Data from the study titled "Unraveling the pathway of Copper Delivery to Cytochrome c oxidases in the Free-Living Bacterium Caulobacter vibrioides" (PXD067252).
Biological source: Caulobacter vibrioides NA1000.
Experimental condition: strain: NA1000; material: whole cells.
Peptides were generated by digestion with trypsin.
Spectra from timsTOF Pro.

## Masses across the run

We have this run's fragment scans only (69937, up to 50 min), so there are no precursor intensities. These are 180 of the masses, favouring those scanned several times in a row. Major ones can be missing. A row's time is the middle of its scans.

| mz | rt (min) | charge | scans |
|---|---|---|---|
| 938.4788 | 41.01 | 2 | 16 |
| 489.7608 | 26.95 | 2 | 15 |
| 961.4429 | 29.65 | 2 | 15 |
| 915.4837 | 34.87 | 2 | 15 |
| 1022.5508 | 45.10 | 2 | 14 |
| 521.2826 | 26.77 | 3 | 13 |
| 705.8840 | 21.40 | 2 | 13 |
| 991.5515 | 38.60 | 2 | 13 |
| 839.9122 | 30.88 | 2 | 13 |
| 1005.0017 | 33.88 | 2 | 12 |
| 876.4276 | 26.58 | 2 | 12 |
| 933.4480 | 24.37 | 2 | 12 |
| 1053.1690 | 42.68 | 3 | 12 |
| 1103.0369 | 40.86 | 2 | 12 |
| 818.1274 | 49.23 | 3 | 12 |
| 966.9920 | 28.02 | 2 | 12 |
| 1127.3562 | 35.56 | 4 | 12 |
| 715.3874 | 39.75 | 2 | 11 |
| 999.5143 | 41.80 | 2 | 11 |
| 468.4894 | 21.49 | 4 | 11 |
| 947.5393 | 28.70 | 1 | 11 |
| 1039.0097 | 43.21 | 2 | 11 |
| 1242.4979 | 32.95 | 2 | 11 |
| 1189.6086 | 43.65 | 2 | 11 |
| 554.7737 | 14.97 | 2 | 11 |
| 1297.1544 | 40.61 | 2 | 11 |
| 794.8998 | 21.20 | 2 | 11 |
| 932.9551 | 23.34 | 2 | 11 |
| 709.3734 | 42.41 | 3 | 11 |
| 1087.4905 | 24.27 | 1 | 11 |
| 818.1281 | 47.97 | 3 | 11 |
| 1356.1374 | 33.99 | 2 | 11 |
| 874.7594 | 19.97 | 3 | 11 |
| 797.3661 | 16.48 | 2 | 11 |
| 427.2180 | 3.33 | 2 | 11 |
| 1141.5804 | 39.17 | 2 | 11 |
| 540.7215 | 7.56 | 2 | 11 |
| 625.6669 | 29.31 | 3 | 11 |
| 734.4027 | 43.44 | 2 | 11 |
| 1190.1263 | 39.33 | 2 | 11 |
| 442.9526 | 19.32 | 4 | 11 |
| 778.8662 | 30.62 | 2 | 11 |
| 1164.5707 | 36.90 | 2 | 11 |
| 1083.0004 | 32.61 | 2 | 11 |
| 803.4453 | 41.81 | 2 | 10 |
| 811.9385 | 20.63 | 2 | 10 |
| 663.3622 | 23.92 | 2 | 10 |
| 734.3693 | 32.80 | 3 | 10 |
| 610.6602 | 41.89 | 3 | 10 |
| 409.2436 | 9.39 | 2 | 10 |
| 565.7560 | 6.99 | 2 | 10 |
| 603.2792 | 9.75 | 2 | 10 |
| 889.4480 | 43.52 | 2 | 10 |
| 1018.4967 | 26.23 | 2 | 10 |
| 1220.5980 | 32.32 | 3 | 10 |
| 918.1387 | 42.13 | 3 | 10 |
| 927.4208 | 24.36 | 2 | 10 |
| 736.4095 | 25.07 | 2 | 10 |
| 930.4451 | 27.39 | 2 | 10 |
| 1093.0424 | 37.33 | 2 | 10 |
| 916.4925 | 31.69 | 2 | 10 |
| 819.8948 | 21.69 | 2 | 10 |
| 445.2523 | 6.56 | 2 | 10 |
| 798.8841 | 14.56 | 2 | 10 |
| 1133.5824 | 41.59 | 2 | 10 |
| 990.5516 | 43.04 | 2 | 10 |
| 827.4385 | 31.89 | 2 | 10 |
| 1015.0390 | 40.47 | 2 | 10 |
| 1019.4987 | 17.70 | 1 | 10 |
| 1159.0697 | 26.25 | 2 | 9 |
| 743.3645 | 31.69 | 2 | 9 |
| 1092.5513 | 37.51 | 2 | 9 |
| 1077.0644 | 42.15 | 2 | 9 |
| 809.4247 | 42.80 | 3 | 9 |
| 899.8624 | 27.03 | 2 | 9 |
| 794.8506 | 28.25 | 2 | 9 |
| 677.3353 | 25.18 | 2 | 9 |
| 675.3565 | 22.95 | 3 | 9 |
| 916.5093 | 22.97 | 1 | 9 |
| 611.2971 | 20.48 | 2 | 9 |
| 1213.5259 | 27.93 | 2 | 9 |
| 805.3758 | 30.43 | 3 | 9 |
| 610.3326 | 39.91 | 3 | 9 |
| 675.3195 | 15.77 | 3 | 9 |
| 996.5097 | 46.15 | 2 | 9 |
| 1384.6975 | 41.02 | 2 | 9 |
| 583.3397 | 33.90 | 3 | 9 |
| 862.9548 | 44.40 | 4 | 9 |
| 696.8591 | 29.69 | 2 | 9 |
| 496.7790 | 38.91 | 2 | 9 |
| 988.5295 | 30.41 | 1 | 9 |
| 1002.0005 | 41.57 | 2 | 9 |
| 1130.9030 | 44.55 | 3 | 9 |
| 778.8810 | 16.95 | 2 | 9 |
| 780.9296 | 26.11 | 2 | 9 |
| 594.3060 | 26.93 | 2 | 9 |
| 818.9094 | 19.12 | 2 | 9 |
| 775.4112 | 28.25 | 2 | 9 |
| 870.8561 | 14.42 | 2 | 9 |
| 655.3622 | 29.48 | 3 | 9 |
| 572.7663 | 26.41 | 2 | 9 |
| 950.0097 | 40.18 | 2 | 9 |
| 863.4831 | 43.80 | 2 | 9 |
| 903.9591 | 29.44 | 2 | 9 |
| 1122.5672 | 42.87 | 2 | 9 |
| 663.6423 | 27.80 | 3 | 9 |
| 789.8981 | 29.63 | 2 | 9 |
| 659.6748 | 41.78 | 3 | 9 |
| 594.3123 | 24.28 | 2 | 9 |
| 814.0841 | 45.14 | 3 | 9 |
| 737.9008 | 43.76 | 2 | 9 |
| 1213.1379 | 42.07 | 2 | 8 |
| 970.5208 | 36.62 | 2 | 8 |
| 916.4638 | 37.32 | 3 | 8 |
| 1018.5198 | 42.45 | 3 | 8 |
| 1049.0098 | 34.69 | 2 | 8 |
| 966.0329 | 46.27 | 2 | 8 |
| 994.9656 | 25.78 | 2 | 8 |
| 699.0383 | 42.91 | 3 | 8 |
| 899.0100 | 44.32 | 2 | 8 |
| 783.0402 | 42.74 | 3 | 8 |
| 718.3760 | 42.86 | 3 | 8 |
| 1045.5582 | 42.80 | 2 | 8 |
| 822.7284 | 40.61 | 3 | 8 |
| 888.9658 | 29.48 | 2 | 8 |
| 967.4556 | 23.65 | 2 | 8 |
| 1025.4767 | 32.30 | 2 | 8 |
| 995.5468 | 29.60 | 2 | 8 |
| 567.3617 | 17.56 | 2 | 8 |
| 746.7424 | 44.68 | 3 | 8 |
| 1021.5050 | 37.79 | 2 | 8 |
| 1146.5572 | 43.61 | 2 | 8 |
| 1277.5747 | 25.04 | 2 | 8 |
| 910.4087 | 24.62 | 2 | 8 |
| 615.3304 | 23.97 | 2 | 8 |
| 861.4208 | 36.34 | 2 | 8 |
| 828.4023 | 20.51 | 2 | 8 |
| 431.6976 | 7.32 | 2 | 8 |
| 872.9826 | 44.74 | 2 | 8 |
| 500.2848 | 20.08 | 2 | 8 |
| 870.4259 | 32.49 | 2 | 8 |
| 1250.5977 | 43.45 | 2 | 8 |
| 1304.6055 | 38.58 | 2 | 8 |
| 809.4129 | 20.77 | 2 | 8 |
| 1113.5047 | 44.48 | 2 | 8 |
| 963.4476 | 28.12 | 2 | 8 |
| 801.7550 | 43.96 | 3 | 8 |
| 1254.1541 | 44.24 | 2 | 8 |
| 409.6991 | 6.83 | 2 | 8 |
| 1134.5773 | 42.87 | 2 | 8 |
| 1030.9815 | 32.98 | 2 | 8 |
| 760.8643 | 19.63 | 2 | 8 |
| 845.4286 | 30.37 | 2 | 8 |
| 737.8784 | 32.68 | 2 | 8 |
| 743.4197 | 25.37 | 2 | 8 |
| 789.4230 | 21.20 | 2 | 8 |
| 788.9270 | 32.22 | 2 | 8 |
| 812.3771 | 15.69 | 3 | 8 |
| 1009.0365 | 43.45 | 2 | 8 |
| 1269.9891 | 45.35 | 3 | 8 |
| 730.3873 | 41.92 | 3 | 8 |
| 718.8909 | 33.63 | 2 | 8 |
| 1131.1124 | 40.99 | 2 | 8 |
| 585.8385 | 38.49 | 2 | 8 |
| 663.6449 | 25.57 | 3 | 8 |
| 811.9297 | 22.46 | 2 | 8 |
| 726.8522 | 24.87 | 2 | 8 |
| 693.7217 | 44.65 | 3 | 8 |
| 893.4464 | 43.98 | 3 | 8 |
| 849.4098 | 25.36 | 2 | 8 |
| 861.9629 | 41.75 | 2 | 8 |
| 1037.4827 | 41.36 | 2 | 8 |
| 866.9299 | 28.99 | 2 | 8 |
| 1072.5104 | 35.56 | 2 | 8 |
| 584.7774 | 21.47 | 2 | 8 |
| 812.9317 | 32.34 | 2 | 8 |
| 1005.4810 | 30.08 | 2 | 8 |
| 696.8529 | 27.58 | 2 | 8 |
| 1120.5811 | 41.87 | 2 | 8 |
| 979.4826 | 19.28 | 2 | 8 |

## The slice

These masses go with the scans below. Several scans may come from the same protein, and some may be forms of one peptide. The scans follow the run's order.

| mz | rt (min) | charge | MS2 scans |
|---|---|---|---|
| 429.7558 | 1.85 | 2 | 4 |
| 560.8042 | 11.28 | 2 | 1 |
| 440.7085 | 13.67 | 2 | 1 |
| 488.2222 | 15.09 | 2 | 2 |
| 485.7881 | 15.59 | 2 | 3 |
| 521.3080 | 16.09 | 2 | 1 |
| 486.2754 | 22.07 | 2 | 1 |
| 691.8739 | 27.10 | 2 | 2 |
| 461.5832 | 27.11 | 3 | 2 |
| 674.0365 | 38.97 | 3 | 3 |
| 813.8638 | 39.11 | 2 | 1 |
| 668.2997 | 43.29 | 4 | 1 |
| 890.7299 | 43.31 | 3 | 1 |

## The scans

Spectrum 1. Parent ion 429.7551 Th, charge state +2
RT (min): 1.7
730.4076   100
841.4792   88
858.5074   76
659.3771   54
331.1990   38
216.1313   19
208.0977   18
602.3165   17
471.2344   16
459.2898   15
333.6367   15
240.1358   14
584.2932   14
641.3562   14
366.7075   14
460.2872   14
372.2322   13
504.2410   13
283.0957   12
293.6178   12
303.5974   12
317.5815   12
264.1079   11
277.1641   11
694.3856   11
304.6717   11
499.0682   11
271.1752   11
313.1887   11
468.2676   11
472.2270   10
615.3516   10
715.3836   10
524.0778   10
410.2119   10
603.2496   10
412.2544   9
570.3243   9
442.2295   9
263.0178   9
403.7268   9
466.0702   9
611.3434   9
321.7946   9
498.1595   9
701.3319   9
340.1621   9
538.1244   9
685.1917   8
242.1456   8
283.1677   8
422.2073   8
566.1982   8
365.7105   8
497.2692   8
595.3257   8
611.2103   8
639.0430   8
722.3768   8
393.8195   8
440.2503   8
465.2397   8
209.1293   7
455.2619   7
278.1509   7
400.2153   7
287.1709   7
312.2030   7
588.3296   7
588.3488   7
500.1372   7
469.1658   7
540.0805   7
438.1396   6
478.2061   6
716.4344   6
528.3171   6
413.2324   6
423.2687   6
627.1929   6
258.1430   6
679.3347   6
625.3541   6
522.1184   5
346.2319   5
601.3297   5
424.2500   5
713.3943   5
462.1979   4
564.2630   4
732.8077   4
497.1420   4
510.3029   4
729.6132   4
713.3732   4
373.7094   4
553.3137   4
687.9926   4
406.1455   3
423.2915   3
Peptide matches: {"KAAEKPSK": "99%"}
Source protein: ATP synthase protein I (CCNA_00374, A0A0H3C5Q8)
What each peak is: y3 +PSK 331.1990, y4 +K 459.2898, y5 +E 588.3296, y6 +A 659.3771, y7 +A 730.4076, y7(2+) 365.7105, b3 +KAA 271.1752, b4 +E 400.2153, b5 +K 528.3171, b6(2+) +P 313.1887, y2-H2O 216.1313, y5-H2O 570.3243, y6-H2O 641.3562, y7-NH3 713.3732, b5-H2O 510.3029, b6-NH3(2+) 304.6717, b7-H2O 694.3856, p 858.5074, EKPS internal 442.2295

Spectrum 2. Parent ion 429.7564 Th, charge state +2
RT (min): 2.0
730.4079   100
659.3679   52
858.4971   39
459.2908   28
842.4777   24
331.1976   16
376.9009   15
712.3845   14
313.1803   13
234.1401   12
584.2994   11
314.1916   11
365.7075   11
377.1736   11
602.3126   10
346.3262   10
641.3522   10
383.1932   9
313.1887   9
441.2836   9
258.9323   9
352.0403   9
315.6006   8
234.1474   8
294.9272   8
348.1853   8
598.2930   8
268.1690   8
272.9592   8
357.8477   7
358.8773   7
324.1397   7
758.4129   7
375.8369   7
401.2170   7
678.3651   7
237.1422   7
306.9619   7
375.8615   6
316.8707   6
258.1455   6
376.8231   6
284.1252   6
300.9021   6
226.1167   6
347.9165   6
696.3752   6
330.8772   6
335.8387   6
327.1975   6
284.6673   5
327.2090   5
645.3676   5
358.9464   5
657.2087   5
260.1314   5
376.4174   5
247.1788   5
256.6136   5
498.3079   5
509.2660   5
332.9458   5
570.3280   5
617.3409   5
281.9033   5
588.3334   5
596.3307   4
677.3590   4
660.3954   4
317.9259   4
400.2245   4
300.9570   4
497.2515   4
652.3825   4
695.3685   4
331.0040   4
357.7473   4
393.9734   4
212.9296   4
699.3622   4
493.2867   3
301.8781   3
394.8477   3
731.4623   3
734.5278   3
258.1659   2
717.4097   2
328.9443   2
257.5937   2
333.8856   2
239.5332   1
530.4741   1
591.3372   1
The same precursor as scan 1 and at about the same time. Recurring here: that scan's b4, b6(2+), y3, y4, y5, y6, y7 and y7(2+).
Peptide matches: {"KAAEKPSK": "99%"}
Source protein: ATP synthase protein I (CCNA_00374, A0A0H3C5Q8)
What each peak is: y2 +SK 234.1474, y3 +P 331.1976, y4 +K 459.2908, y5 +E 588.3334, y6 +A 659.3679, y7 +A 730.4079, y7(2+) 365.7075, b4 400.2245, b6(2+) +KP 313.1887, y4-H2O 441.2836, y5-H2O 570.3280, y6-H2O 641.3522, b4-NH3 383.1932, b7-NH3 695.3685, b7-NH3(2+) 348.1853, p 858.4971

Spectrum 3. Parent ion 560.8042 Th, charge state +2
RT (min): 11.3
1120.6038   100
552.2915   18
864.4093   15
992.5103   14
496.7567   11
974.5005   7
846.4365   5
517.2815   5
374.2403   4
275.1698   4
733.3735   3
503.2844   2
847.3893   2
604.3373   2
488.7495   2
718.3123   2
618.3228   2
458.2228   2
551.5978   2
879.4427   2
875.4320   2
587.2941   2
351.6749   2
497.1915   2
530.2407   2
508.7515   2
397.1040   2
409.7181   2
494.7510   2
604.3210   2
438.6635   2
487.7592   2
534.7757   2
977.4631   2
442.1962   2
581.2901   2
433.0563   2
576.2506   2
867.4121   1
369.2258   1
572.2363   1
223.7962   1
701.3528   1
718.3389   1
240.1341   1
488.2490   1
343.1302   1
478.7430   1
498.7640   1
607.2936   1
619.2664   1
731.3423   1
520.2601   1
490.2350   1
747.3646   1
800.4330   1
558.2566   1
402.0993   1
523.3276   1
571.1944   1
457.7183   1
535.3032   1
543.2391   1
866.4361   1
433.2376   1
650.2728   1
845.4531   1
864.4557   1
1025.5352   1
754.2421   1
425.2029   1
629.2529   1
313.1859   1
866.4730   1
Peptide matches: {"KKMETEVQK": "99%"}
Source protein: Ribosome-recycling factor (frr, B8GWS0)
What each peak is: y2 +QK 275.1698, y3 +V 374.2403, y4 +E 503.2844, y5 +T 604.3373, y6 +E 733.3735, y7 +M 864.4093, y8 +K 992.5103, y8(2+) 496.7567, b4 517.2815, b5 +T 618.3228, b6 +E 747.3646, b7 +V 846.4365, b8 +Q 974.5005, b8(2+) 487.7592, y5-NH3 587.2941, y7-NH3 847.3893, y8-NH3(2+) 488.2490, b8-H2O(2+) 478.7430, p-NH3(2+) 552.2915, p 1120.6038, TEVQ internal 458.2228, KMET internal 490.2350

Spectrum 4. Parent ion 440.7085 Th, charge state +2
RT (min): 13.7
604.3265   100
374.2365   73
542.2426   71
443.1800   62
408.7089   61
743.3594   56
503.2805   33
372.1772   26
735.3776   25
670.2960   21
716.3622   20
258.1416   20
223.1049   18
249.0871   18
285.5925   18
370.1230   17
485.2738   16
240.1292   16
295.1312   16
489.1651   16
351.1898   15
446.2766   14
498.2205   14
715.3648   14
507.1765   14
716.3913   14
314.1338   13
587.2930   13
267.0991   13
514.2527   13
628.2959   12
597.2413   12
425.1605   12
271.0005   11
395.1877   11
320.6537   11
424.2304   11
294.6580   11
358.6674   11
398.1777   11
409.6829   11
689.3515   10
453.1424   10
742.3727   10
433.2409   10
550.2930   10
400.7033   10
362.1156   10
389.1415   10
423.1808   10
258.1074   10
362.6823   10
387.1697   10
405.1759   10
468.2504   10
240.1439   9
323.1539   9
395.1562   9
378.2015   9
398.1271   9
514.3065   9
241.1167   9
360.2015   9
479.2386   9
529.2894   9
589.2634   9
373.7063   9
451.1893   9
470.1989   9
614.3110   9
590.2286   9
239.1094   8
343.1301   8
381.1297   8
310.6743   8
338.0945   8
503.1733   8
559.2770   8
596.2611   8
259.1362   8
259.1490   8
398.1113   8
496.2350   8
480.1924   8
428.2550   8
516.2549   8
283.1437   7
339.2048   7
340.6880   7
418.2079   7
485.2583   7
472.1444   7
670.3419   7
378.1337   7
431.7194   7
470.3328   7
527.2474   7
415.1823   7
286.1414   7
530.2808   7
Relative to scan 3, this peptide measures about 240.19 Da lighter. Recurring here: scan 3's y3, y4 and y5. Moved by the same mass: that scan's b5 to 378.1337 (b3 here), b6 to 507.1765 (b4 here).
Peptide matches: {"M(+15.99)ETEVQK": "85%", "something else": "15%"}
Source protein: Ribosome-recycling factor (frr, B8GWS0)
What each peak is: y3 +VQK 374.2365, y4 +E 503.2805, y5 +T 604.3265, b3 +M(+15.99)ET 378.1337, b4 +E 507.1765, y2-NH3 258.1416, y4-H2O 485.2738, y5-NH3 587.2930, y6-H2O 715.3648, b3-CH4SO 314.1338, b4-H2O 489.1651, b5-CH4SO 542.2426, a2 249.0871, p-CH4SO(2+) 408.7089

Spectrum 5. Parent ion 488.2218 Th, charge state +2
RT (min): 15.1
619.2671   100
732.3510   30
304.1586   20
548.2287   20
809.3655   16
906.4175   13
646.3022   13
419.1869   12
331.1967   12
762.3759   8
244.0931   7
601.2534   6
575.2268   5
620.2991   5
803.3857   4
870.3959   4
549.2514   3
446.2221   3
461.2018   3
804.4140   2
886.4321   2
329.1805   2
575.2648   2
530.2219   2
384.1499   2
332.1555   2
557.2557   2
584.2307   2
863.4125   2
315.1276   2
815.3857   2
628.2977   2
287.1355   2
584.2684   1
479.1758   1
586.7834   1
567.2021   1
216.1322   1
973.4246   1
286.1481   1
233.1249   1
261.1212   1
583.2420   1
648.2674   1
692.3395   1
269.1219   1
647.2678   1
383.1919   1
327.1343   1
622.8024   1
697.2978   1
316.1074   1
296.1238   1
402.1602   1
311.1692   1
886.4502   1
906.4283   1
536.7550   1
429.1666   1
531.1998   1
Peptide matches: {"DGAIAEDER": "99%"}
Source protein: Ribosome-recycling factor (frr, B8GWS0)
What each peak is: y2 +ER 304.1586, y3 +D 419.1869, y4 +E 548.2287, y5 +A 619.2671, y6 +I 732.3510, y7 +A 803.3857, b3 +DGA 244.0931, b6 +IAE 557.2557, y2-H2O 286.1481, y2-NH3 287.1355, y3-NH3 402.1602, y4-H2O 530.2219, y4-NH3 531.1998, y5-H2O 601.2534

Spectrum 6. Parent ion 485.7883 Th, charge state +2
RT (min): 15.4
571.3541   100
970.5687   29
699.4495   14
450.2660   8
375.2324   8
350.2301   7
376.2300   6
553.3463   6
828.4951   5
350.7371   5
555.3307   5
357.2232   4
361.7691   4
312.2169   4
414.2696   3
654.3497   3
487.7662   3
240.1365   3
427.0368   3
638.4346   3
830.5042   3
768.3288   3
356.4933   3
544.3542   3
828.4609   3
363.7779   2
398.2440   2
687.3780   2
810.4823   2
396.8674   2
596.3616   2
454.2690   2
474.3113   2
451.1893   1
Peptide matches: {"AAEKPVLSR": "99%"}
Source protein: Ribosome-recycling factor (frr, B8GWS0)
What each peak is: y3 +LSR 375.2324, y4 +V 474.3113, y5 +P 571.3541, y6 +K 699.4495, y6(2+) 350.2301, y7 +E 828.4951, y8(2+) +A 450.2660, y3-H2O 357.2232, y5-H2O 553.3463, y7-H2O 810.4823, b5-H2O(2+) 240.1365, p 970.5687

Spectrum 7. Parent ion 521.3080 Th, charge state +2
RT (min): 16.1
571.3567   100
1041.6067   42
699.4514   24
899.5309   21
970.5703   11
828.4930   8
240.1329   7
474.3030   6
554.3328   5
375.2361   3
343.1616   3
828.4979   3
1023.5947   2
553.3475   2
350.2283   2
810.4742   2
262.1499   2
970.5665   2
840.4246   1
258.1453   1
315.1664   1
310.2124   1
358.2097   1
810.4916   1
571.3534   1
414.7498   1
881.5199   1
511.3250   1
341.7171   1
Relative to scan 6, this peptide measures about 71.04 Da heavier. Shared peaks include scan 6's y3, y4, y5, y6, y6(2+) and y7.
Peptide matches: {"AAAEKPVLSR": "99%"}
Source protein: Ribosome-recycling factor (frr, B8GWS0)
What each peak is: y2 +SR 262.1499, y3 +L 375.2361, y4 +V 474.3030, y5 +P 571.3567, y6 +K 699.4514, y6(2+) 350.2283, y7 +E 828.4930, y7(2+) 414.7498, y8 +A 899.5309, y9 +A 970.5665, b4 343.1616, y3-NH3 358.2097, y5-H2O 553.3475, y5-NH3 554.3328, y6-NH3(2+) 341.7171, y8-H2O 881.5199, a4 315.1664, p 1041.6067, EK-H2O internal 240.1329, EK internal 258.1453, PVL internal 310.2124

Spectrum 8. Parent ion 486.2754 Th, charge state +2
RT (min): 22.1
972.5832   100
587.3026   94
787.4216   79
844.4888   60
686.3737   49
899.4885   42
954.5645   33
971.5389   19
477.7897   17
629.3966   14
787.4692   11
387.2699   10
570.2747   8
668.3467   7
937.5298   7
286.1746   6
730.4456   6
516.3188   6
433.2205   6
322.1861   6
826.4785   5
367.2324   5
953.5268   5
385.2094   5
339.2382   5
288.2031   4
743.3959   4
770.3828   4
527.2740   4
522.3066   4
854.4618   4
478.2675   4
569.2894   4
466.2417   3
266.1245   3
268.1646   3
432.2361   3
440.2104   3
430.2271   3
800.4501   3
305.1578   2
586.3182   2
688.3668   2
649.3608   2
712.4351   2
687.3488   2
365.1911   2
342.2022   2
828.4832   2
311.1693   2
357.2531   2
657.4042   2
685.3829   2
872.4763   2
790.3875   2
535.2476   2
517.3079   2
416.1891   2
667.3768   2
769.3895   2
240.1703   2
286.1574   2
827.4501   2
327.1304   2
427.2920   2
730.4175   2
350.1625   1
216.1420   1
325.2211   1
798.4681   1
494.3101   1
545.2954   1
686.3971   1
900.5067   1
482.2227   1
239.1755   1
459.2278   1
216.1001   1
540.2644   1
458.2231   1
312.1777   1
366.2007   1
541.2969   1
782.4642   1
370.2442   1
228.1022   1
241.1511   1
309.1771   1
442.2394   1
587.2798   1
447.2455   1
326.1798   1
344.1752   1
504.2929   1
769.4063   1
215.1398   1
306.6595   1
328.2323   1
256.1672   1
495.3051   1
Peptide matches: {"ALTVHQFR": "99%"}
Source protein: Hydroxyacylglutathione hydrolase (gloB, A0A0H3C4Z8)
What each peak is: y2 +FR 322.1861, y4 +HQ 587.3026, y5 +V 686.3737, y6 +T 787.4216, y7 +L 900.5067, b3 +ALT 286.1746, b5 +VH 522.3066, y2-NH3 305.1578, y3-H2O 432.2361, y3-NH3 433.2205, y4-NH3 570.2747, y6-H2O 769.4063, y6-NH3 770.3828, y6-H2O(2+) 385.2094, y7-NH3(2+) 442.2394, b3-H2O 268.1646, b4-H2O 367.2324, b5-H2O 504.2929, a5 494.3101, p 971.5389, VHQ internal 365.1911, TVHQ internal 466.2417
Probably mixed in: KGGTLEVIR, charge 2, m/z 486.80; its peaks: y2 288.2031, y3 387.2699, b6 586.3182, y5 629.3966, y6 730.4456, y7 787.4692, b8 798.4681, y8 844.4888

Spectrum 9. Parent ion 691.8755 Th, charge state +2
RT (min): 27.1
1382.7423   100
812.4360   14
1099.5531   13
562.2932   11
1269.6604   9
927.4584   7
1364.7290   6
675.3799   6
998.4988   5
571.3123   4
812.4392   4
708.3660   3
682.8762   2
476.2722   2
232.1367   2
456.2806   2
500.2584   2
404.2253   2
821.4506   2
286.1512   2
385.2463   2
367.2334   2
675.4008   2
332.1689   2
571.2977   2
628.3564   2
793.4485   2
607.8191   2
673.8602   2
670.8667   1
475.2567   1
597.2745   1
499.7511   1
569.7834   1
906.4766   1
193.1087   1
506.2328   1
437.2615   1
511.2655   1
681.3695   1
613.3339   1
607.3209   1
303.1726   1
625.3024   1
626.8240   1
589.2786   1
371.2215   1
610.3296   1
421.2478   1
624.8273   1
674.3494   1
Peptide matches: {"LGITADHLSATAGR": "99%"}
Source protein: UPF0301 protein CCNA_03506 (CCNA_03506, B8H5C6)
What each peak is: y2 +GR 232.1367, y3 +A 303.1726, y4 +T 404.2253, y5 +A 475.2567, y6 +S 562.2932, y7 +L 675.3799, y8 +H 812.4360, y9 +D 927.4584, y10 +A 998.4988, y10(2+) 499.7511, y11 +T 1099.5531, y13 +GI 1269.6604, b4 385.2463, b5 +A 456.2806, b6 +D 571.3123, b7 +H 708.3660, b8 +L 821.4506, y3-NH3 286.1512, y13-NH3(2+) 626.8240, b4-H2O 367.2334, p-H2O(2+) 682.8762, p 1382.7423

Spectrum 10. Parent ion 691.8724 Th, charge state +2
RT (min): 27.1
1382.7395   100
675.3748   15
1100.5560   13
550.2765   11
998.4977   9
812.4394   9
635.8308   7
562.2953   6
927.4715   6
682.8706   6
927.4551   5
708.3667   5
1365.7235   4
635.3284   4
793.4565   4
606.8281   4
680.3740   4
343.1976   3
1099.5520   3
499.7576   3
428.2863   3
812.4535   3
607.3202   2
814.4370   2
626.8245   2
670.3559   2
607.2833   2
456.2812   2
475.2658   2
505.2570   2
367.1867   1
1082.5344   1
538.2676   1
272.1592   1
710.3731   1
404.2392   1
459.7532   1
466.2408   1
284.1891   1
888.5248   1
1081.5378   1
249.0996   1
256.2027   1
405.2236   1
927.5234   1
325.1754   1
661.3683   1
The same precursor as scan 9 and at about the same time. Recurring here: scan 9's y5, y6, y7, y8, y9, y10, y10(2+) and y11.
Peptide matches: {"LGITADHLSATAGR": "99%"}
Source protein: UPF0301 protein CCNA_03506 (CCNA_03506, B8H5C6)
What each peak is: y5 475.2658, y6 +S 562.2953, y7 +L 675.3748, y8 +H 812.4394, y9 +D 927.4715, y10 +A 998.4977, y10(2+) 499.7576, y11 +T 1099.5520, y11(2+) 550.2765, y12(2+) +I 606.8281, y13(2+) +G 635.3284, b5 456.2812, b7 +DH 708.3667, y11-H2O 1081.5378, y11-NH3 1082.5344, y13-NH3(2+) 626.8245, a3 256.2027, a5 428.2863, a7 680.3740, p-H2O(2+) 682.8706, p 1382.7395, GIT internal 272.1592, GITA internal 343.1976

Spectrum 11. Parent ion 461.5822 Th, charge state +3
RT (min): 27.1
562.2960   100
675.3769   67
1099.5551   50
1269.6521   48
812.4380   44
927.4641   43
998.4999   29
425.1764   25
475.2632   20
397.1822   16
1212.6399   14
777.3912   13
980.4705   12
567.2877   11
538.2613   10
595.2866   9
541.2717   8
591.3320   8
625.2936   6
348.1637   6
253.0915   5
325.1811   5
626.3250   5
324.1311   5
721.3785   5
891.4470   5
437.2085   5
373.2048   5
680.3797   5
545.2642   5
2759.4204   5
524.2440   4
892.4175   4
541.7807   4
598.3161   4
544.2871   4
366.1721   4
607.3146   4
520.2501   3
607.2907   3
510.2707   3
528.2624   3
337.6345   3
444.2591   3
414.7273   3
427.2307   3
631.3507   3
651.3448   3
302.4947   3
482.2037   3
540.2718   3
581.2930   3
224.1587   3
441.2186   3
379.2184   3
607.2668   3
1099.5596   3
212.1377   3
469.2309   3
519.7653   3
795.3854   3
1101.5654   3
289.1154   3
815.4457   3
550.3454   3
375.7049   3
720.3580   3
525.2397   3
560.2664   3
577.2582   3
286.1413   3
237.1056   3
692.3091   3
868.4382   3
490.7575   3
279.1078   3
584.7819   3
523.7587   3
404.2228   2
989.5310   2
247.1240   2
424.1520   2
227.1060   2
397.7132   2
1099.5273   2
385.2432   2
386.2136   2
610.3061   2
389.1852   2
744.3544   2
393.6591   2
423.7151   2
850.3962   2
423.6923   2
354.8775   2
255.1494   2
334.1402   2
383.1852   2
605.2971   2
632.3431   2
Same neutral mass as scan 10, at another charge and at about the same time. Shared peaks include that scan's y5, y6, y7, y8, y9, y10 and y11.
Peptide matches: {"LGITADHLSATAGR": "99%"}
Source protein: UPF0301 protein CCNA_03506 (CCNA_03506, B8H5C6)
What each peak is: y4 404.2228, y5 +A 475.2632, y6 +S 562.2960, y7 +L 675.3769, y8 +H 812.4380, y9 +D 927.4641, y10 +A 998.4999, y11 +T 1099.5551, y12 +I 1212.6399, y13 +G 1269.6521, b4 385.2432, y4-H2O 386.2136, y6-H2O 544.2871, y6-NH3 545.2642, y8-H2O(2+) 397.7132, y11-H2O(2+) 541.2717, y12-NH3(2+) 598.3161, y13-H2O(2+) 626.3250, DH internal 253.0915, ADH internal 324.1311, LSAT internal 373.2048, TADH internal 425.1764

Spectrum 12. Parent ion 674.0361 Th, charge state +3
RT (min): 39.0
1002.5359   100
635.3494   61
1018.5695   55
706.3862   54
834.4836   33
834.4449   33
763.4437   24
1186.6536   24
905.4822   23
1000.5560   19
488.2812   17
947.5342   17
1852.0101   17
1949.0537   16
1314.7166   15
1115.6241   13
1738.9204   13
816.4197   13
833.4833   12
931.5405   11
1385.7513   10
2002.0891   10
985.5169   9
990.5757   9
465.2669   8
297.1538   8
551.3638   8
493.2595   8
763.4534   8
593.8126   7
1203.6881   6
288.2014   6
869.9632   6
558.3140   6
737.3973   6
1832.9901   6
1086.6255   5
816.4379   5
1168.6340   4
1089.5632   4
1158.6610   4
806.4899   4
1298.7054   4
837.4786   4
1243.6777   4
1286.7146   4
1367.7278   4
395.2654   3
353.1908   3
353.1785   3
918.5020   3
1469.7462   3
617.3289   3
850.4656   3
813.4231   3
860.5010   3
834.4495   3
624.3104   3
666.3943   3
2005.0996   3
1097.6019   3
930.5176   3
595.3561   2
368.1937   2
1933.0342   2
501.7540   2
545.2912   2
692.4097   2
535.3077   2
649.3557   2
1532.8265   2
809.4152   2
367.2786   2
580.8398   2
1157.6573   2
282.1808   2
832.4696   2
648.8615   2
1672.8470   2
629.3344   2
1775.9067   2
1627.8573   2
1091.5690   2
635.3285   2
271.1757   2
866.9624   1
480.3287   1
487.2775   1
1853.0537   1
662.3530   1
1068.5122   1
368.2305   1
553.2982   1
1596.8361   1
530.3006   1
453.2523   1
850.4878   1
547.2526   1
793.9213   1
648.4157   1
Peptide matches: {"APLLRPDAPSPAQAFAEIR": "99%"}
Source protein: Hydroxyacylglutathione hydrolase (gloB, A0A0H3C4Z8)
What each peak is: y2 +IR 288.2014, y4 +AE 488.2812, y5 +F 635.3494, y6 +A 706.3862, y7 +Q 834.4449, y8 +A 905.4822, y9 +P 1002.5359, y10 +S 1089.5632, y10(2+) 545.2912, y11(2+) +P 593.8126, y12(2+) +A 629.3344, y14 +PD 1469.7462, y15(2+) +R 813.4231, y16 +L 1738.9204, y16(2+) 869.9632, y17 +L 1852.0101, y18 +P 1949.0537, b3 +APL 282.1808, b4 +L 395.2654, b5 +R 551.3638, b6 +P 648.4157, b7 +D 763.4437, b8 +A 834.4836, b9 +P 931.5405, b10 +S 1018.5695, b11 +P 1115.6241, b11(2+) 558.3140, b12 +A 1186.6536, b13 +Q 1314.7166, b14 +A 1385.7513, b15 +F 1532.8265, b17(2+) +AE 866.9624, y2-NH3 271.1757, y7-H2O 816.4379, y9-NH3 985.5169, y9-NH3(2+) 493.2595, b10-H2O 1000.5560, b11-H2O 1097.6019, b12-H2O 1168.6340, b13-H2O(2+) 648.8615, b13-NH3(2+) 649.3557, b14-H2O 1367.7278, b16-NH3(2+) 793.9213, a8 806.4899, a10 990.5757, a12 1158.6610, a13 1286.7146, PAQ internal 297.1538, APSP internal 353.1785, PAQA internal 368.1937, PLLR internal 480.3287, PLLRPD internal 692.4097

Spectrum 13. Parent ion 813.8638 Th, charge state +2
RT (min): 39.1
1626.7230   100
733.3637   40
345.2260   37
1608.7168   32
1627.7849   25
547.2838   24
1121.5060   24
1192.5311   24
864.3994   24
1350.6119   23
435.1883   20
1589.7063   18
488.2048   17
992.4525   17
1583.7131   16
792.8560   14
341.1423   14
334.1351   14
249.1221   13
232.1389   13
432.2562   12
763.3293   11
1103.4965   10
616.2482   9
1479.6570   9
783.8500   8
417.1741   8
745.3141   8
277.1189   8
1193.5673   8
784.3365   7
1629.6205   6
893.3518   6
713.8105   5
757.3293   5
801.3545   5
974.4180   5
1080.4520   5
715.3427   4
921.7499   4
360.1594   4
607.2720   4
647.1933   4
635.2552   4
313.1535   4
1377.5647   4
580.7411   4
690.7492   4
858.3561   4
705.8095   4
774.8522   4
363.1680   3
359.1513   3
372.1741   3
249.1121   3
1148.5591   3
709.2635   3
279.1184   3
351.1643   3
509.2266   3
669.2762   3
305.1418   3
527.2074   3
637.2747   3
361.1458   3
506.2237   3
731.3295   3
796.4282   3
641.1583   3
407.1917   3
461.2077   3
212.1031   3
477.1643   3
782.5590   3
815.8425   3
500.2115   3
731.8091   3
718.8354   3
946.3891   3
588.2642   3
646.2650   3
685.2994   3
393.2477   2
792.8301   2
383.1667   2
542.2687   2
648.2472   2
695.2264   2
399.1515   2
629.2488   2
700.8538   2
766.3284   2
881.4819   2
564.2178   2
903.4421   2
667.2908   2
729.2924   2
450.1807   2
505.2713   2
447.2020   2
Peptide matches: {"FEGTAEQMWDSLGR": "99%"}
Source protein: Hydroxyacylglutathione hydrolase (gloB, A0A0H3C4Z8)
What each peak is: y2 +GR 232.1389, y3 +L 345.2260, y4 +S 432.2562, y5 +D 547.2838, y6 +W 733.3637, y7 +M 864.3994, y8 +Q 992.4525, y9 +E 1121.5060, y10 +A 1192.5311, y12 +GT 1350.6119, y13 +E 1479.6570, b2 +FE 277.1189, b3 +G 334.1351, b4 +T 435.1883, b5 +A 506.2237, b6 +E 635.2552, b7 +Q 763.3293, b9 +MW 1080.4520, y6-H2O 715.3427, y9-H2O 1103.4965, y10-NH3(2+) 588.2642, y12-NH3(2+) 667.2908, y13-H2O(2+) 731.3295, y13-NH3(2+) 731.8091, b4-H2O 417.1741, b5-H2O 488.2048, b7-H2O 745.3141, b12-H2O 1377.5647, a2 249.1221, a4 407.1917, a6 607.2720, p 1626.7230

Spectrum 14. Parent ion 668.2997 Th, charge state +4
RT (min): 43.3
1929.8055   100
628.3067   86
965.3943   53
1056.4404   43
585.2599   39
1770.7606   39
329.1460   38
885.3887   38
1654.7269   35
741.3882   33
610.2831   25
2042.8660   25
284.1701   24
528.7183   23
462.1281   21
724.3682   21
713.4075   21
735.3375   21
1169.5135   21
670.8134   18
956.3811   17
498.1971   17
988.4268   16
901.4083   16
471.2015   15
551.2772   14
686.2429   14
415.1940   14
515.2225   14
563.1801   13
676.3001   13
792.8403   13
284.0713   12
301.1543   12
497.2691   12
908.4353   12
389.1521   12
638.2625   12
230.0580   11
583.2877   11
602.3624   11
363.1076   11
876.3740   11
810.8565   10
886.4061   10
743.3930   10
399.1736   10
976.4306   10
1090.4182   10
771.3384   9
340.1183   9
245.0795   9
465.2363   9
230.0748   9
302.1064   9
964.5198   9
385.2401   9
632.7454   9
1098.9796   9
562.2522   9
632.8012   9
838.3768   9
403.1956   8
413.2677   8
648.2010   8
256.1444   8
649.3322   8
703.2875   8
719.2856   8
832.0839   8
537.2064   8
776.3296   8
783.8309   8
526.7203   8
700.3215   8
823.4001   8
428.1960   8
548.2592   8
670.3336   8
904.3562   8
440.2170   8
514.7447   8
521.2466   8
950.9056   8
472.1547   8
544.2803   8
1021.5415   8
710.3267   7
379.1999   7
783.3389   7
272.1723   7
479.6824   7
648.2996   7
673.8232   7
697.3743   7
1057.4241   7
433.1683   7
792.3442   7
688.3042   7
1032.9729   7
Peptide matches: {"DNVWLIC(+57.02)DADEGLLFDEDHEHK": "99%"}
Source protein: UPF0301 protein CCNA_03506 (CCNA_03506, B8H5C6)
What each peak is: y2 +HK 284.1701, y8 1056.4404, y8(2+) 528.7183, y9 +L 1169.5135, y9(2+) 585.2599, y13(2+) 792.3442, y14 +A 1654.7269, y15(2+) +D 885.3887, y16 +C(+57.02) 1929.8055, y16(2+) 965.3943, y17 +I 2042.8660, b2 +DN 230.0748, b3 +V 329.1460, b4 +W 515.2225, b5 +L 628.3067, b6 +I 741.3882, b7 +C(+57.02) 901.4083, y6-H2O 776.3296, y6-NH3(2+) 389.1521, y10-H2O(2+) 632.8012, y13-H2O(2+) 783.3389, y13-NH3(2+) 783.8309, y15-H2O(2+) 876.3740, y16-H2O(2+) 956.3811, b4-NH3 498.1971, b6-NH3 724.3682, a3 301.1543, C(+57.02)DAD internal 462.1281, y13(2+) iso1 792.8403

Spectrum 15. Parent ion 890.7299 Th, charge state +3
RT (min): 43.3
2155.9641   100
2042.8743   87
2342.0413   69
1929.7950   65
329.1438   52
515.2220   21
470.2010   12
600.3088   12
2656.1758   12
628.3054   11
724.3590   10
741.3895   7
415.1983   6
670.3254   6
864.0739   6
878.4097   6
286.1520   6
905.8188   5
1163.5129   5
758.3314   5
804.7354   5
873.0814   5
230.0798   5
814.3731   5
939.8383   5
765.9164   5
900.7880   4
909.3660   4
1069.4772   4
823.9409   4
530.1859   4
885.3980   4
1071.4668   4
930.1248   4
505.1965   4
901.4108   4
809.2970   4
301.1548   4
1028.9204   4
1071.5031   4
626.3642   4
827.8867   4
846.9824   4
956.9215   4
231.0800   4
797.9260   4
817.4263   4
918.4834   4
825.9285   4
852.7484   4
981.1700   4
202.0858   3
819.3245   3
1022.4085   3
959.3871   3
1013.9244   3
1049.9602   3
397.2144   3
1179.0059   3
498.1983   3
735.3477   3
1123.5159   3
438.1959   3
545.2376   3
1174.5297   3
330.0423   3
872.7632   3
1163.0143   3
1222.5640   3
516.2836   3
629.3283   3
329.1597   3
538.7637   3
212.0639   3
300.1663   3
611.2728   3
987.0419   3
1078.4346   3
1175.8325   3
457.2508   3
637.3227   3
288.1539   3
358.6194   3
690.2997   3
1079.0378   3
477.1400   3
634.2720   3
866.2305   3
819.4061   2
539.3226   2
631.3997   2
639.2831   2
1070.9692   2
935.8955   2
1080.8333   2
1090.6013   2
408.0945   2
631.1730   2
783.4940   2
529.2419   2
Same neutral mass as scan 14, at another charge and at about the same time. Shared peaks include scan 14's b3, b4, b5, b6, b7, y15(2+), y16 and y17.
Peptide matches: {"DNVWLIC(+57.02)DADEGLLFDEDHEHK": "90%"}
Source protein: UPF0301 protein CCNA_03506 (CCNA_03506, B8H5C6)
What each peak is: y7 909.3660, y11(2+) 670.3254, y14(2+) +ADE 827.8867, y15(2+) +D 885.3980, y16 +C(+57.02) 1929.7950, y17 +I 2042.8743, y18 +L 2155.9641, y19 +W 2342.0413, y20(3+) +V 814.3731, b2 +DN 230.0798, b3 +V 329.1438, b4 +W 515.2220, b5 +L 628.3054, b6 +I 741.3895, b7 +C(+57.02) 901.4108, y19-NH3(2+) 1163.0143, b2-H2O 212.0639, b4-NH3 498.1983, b5-NH3 611.2728, b6-NH3 724.3590, b9-H2O 1069.4772, a2 202.0858, a3 301.1548, y19-NH3(2+) iso1 1163.5129

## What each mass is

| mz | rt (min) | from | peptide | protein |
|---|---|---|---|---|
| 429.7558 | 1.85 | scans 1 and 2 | KAAEKPSK | ATP synthase protein I (A0A0H3C5Q8) |
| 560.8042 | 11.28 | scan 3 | KKMETEVQK | frr |
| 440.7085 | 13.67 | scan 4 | M(+15.99)ETEVQK | frr |
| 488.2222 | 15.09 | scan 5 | DGAIAEDER | frr |
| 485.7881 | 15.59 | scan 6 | AAEKPVLSR | frr |
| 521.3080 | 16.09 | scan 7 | AAAEKPVLSR | frr |
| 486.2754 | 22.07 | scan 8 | ALTVHQFR | gloB |
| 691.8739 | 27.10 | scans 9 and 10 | LGITADHLSATAGR | CCNA_03506 |
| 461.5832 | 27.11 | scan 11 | LGITADHLSATAGR | CCNA_03506 |
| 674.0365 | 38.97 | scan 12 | APLLRPDAPSPAQAFAEIR | gloB |
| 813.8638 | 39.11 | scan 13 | FEGTAEQMWDSLGR | gloB |
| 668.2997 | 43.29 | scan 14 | DNVWLIC(+57.02)DADEGLLFDEDHEHK | CCNA_03506 |
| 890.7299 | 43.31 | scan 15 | DNVWLIC(+57.02)DADEGLLFDEDHEHK | CCNA_03506 |

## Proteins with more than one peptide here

- Scans 3, 4, 5, 6 and 7: 5 peptides of Ribosome-recycling factor (frr, B8GWS0). These scans cover residues 2-11 and 148-165 of its 188 residues.
- Scans 8, 12 and 13: 3 peptides of Hydroxyacylglutathione hydrolase (gloB, A0A0H3C4Z8). These scans cover residues 2-9, 143-156 and 223-241 of its 249 residues.
- Scans 9, 10, 11, 14 and 15: 2 peptides of UPF0301 protein CCNA_03506 (CCNA_03506, B8H5C6). These scans cover residues 152-173 and 181-194 of its 195 residues.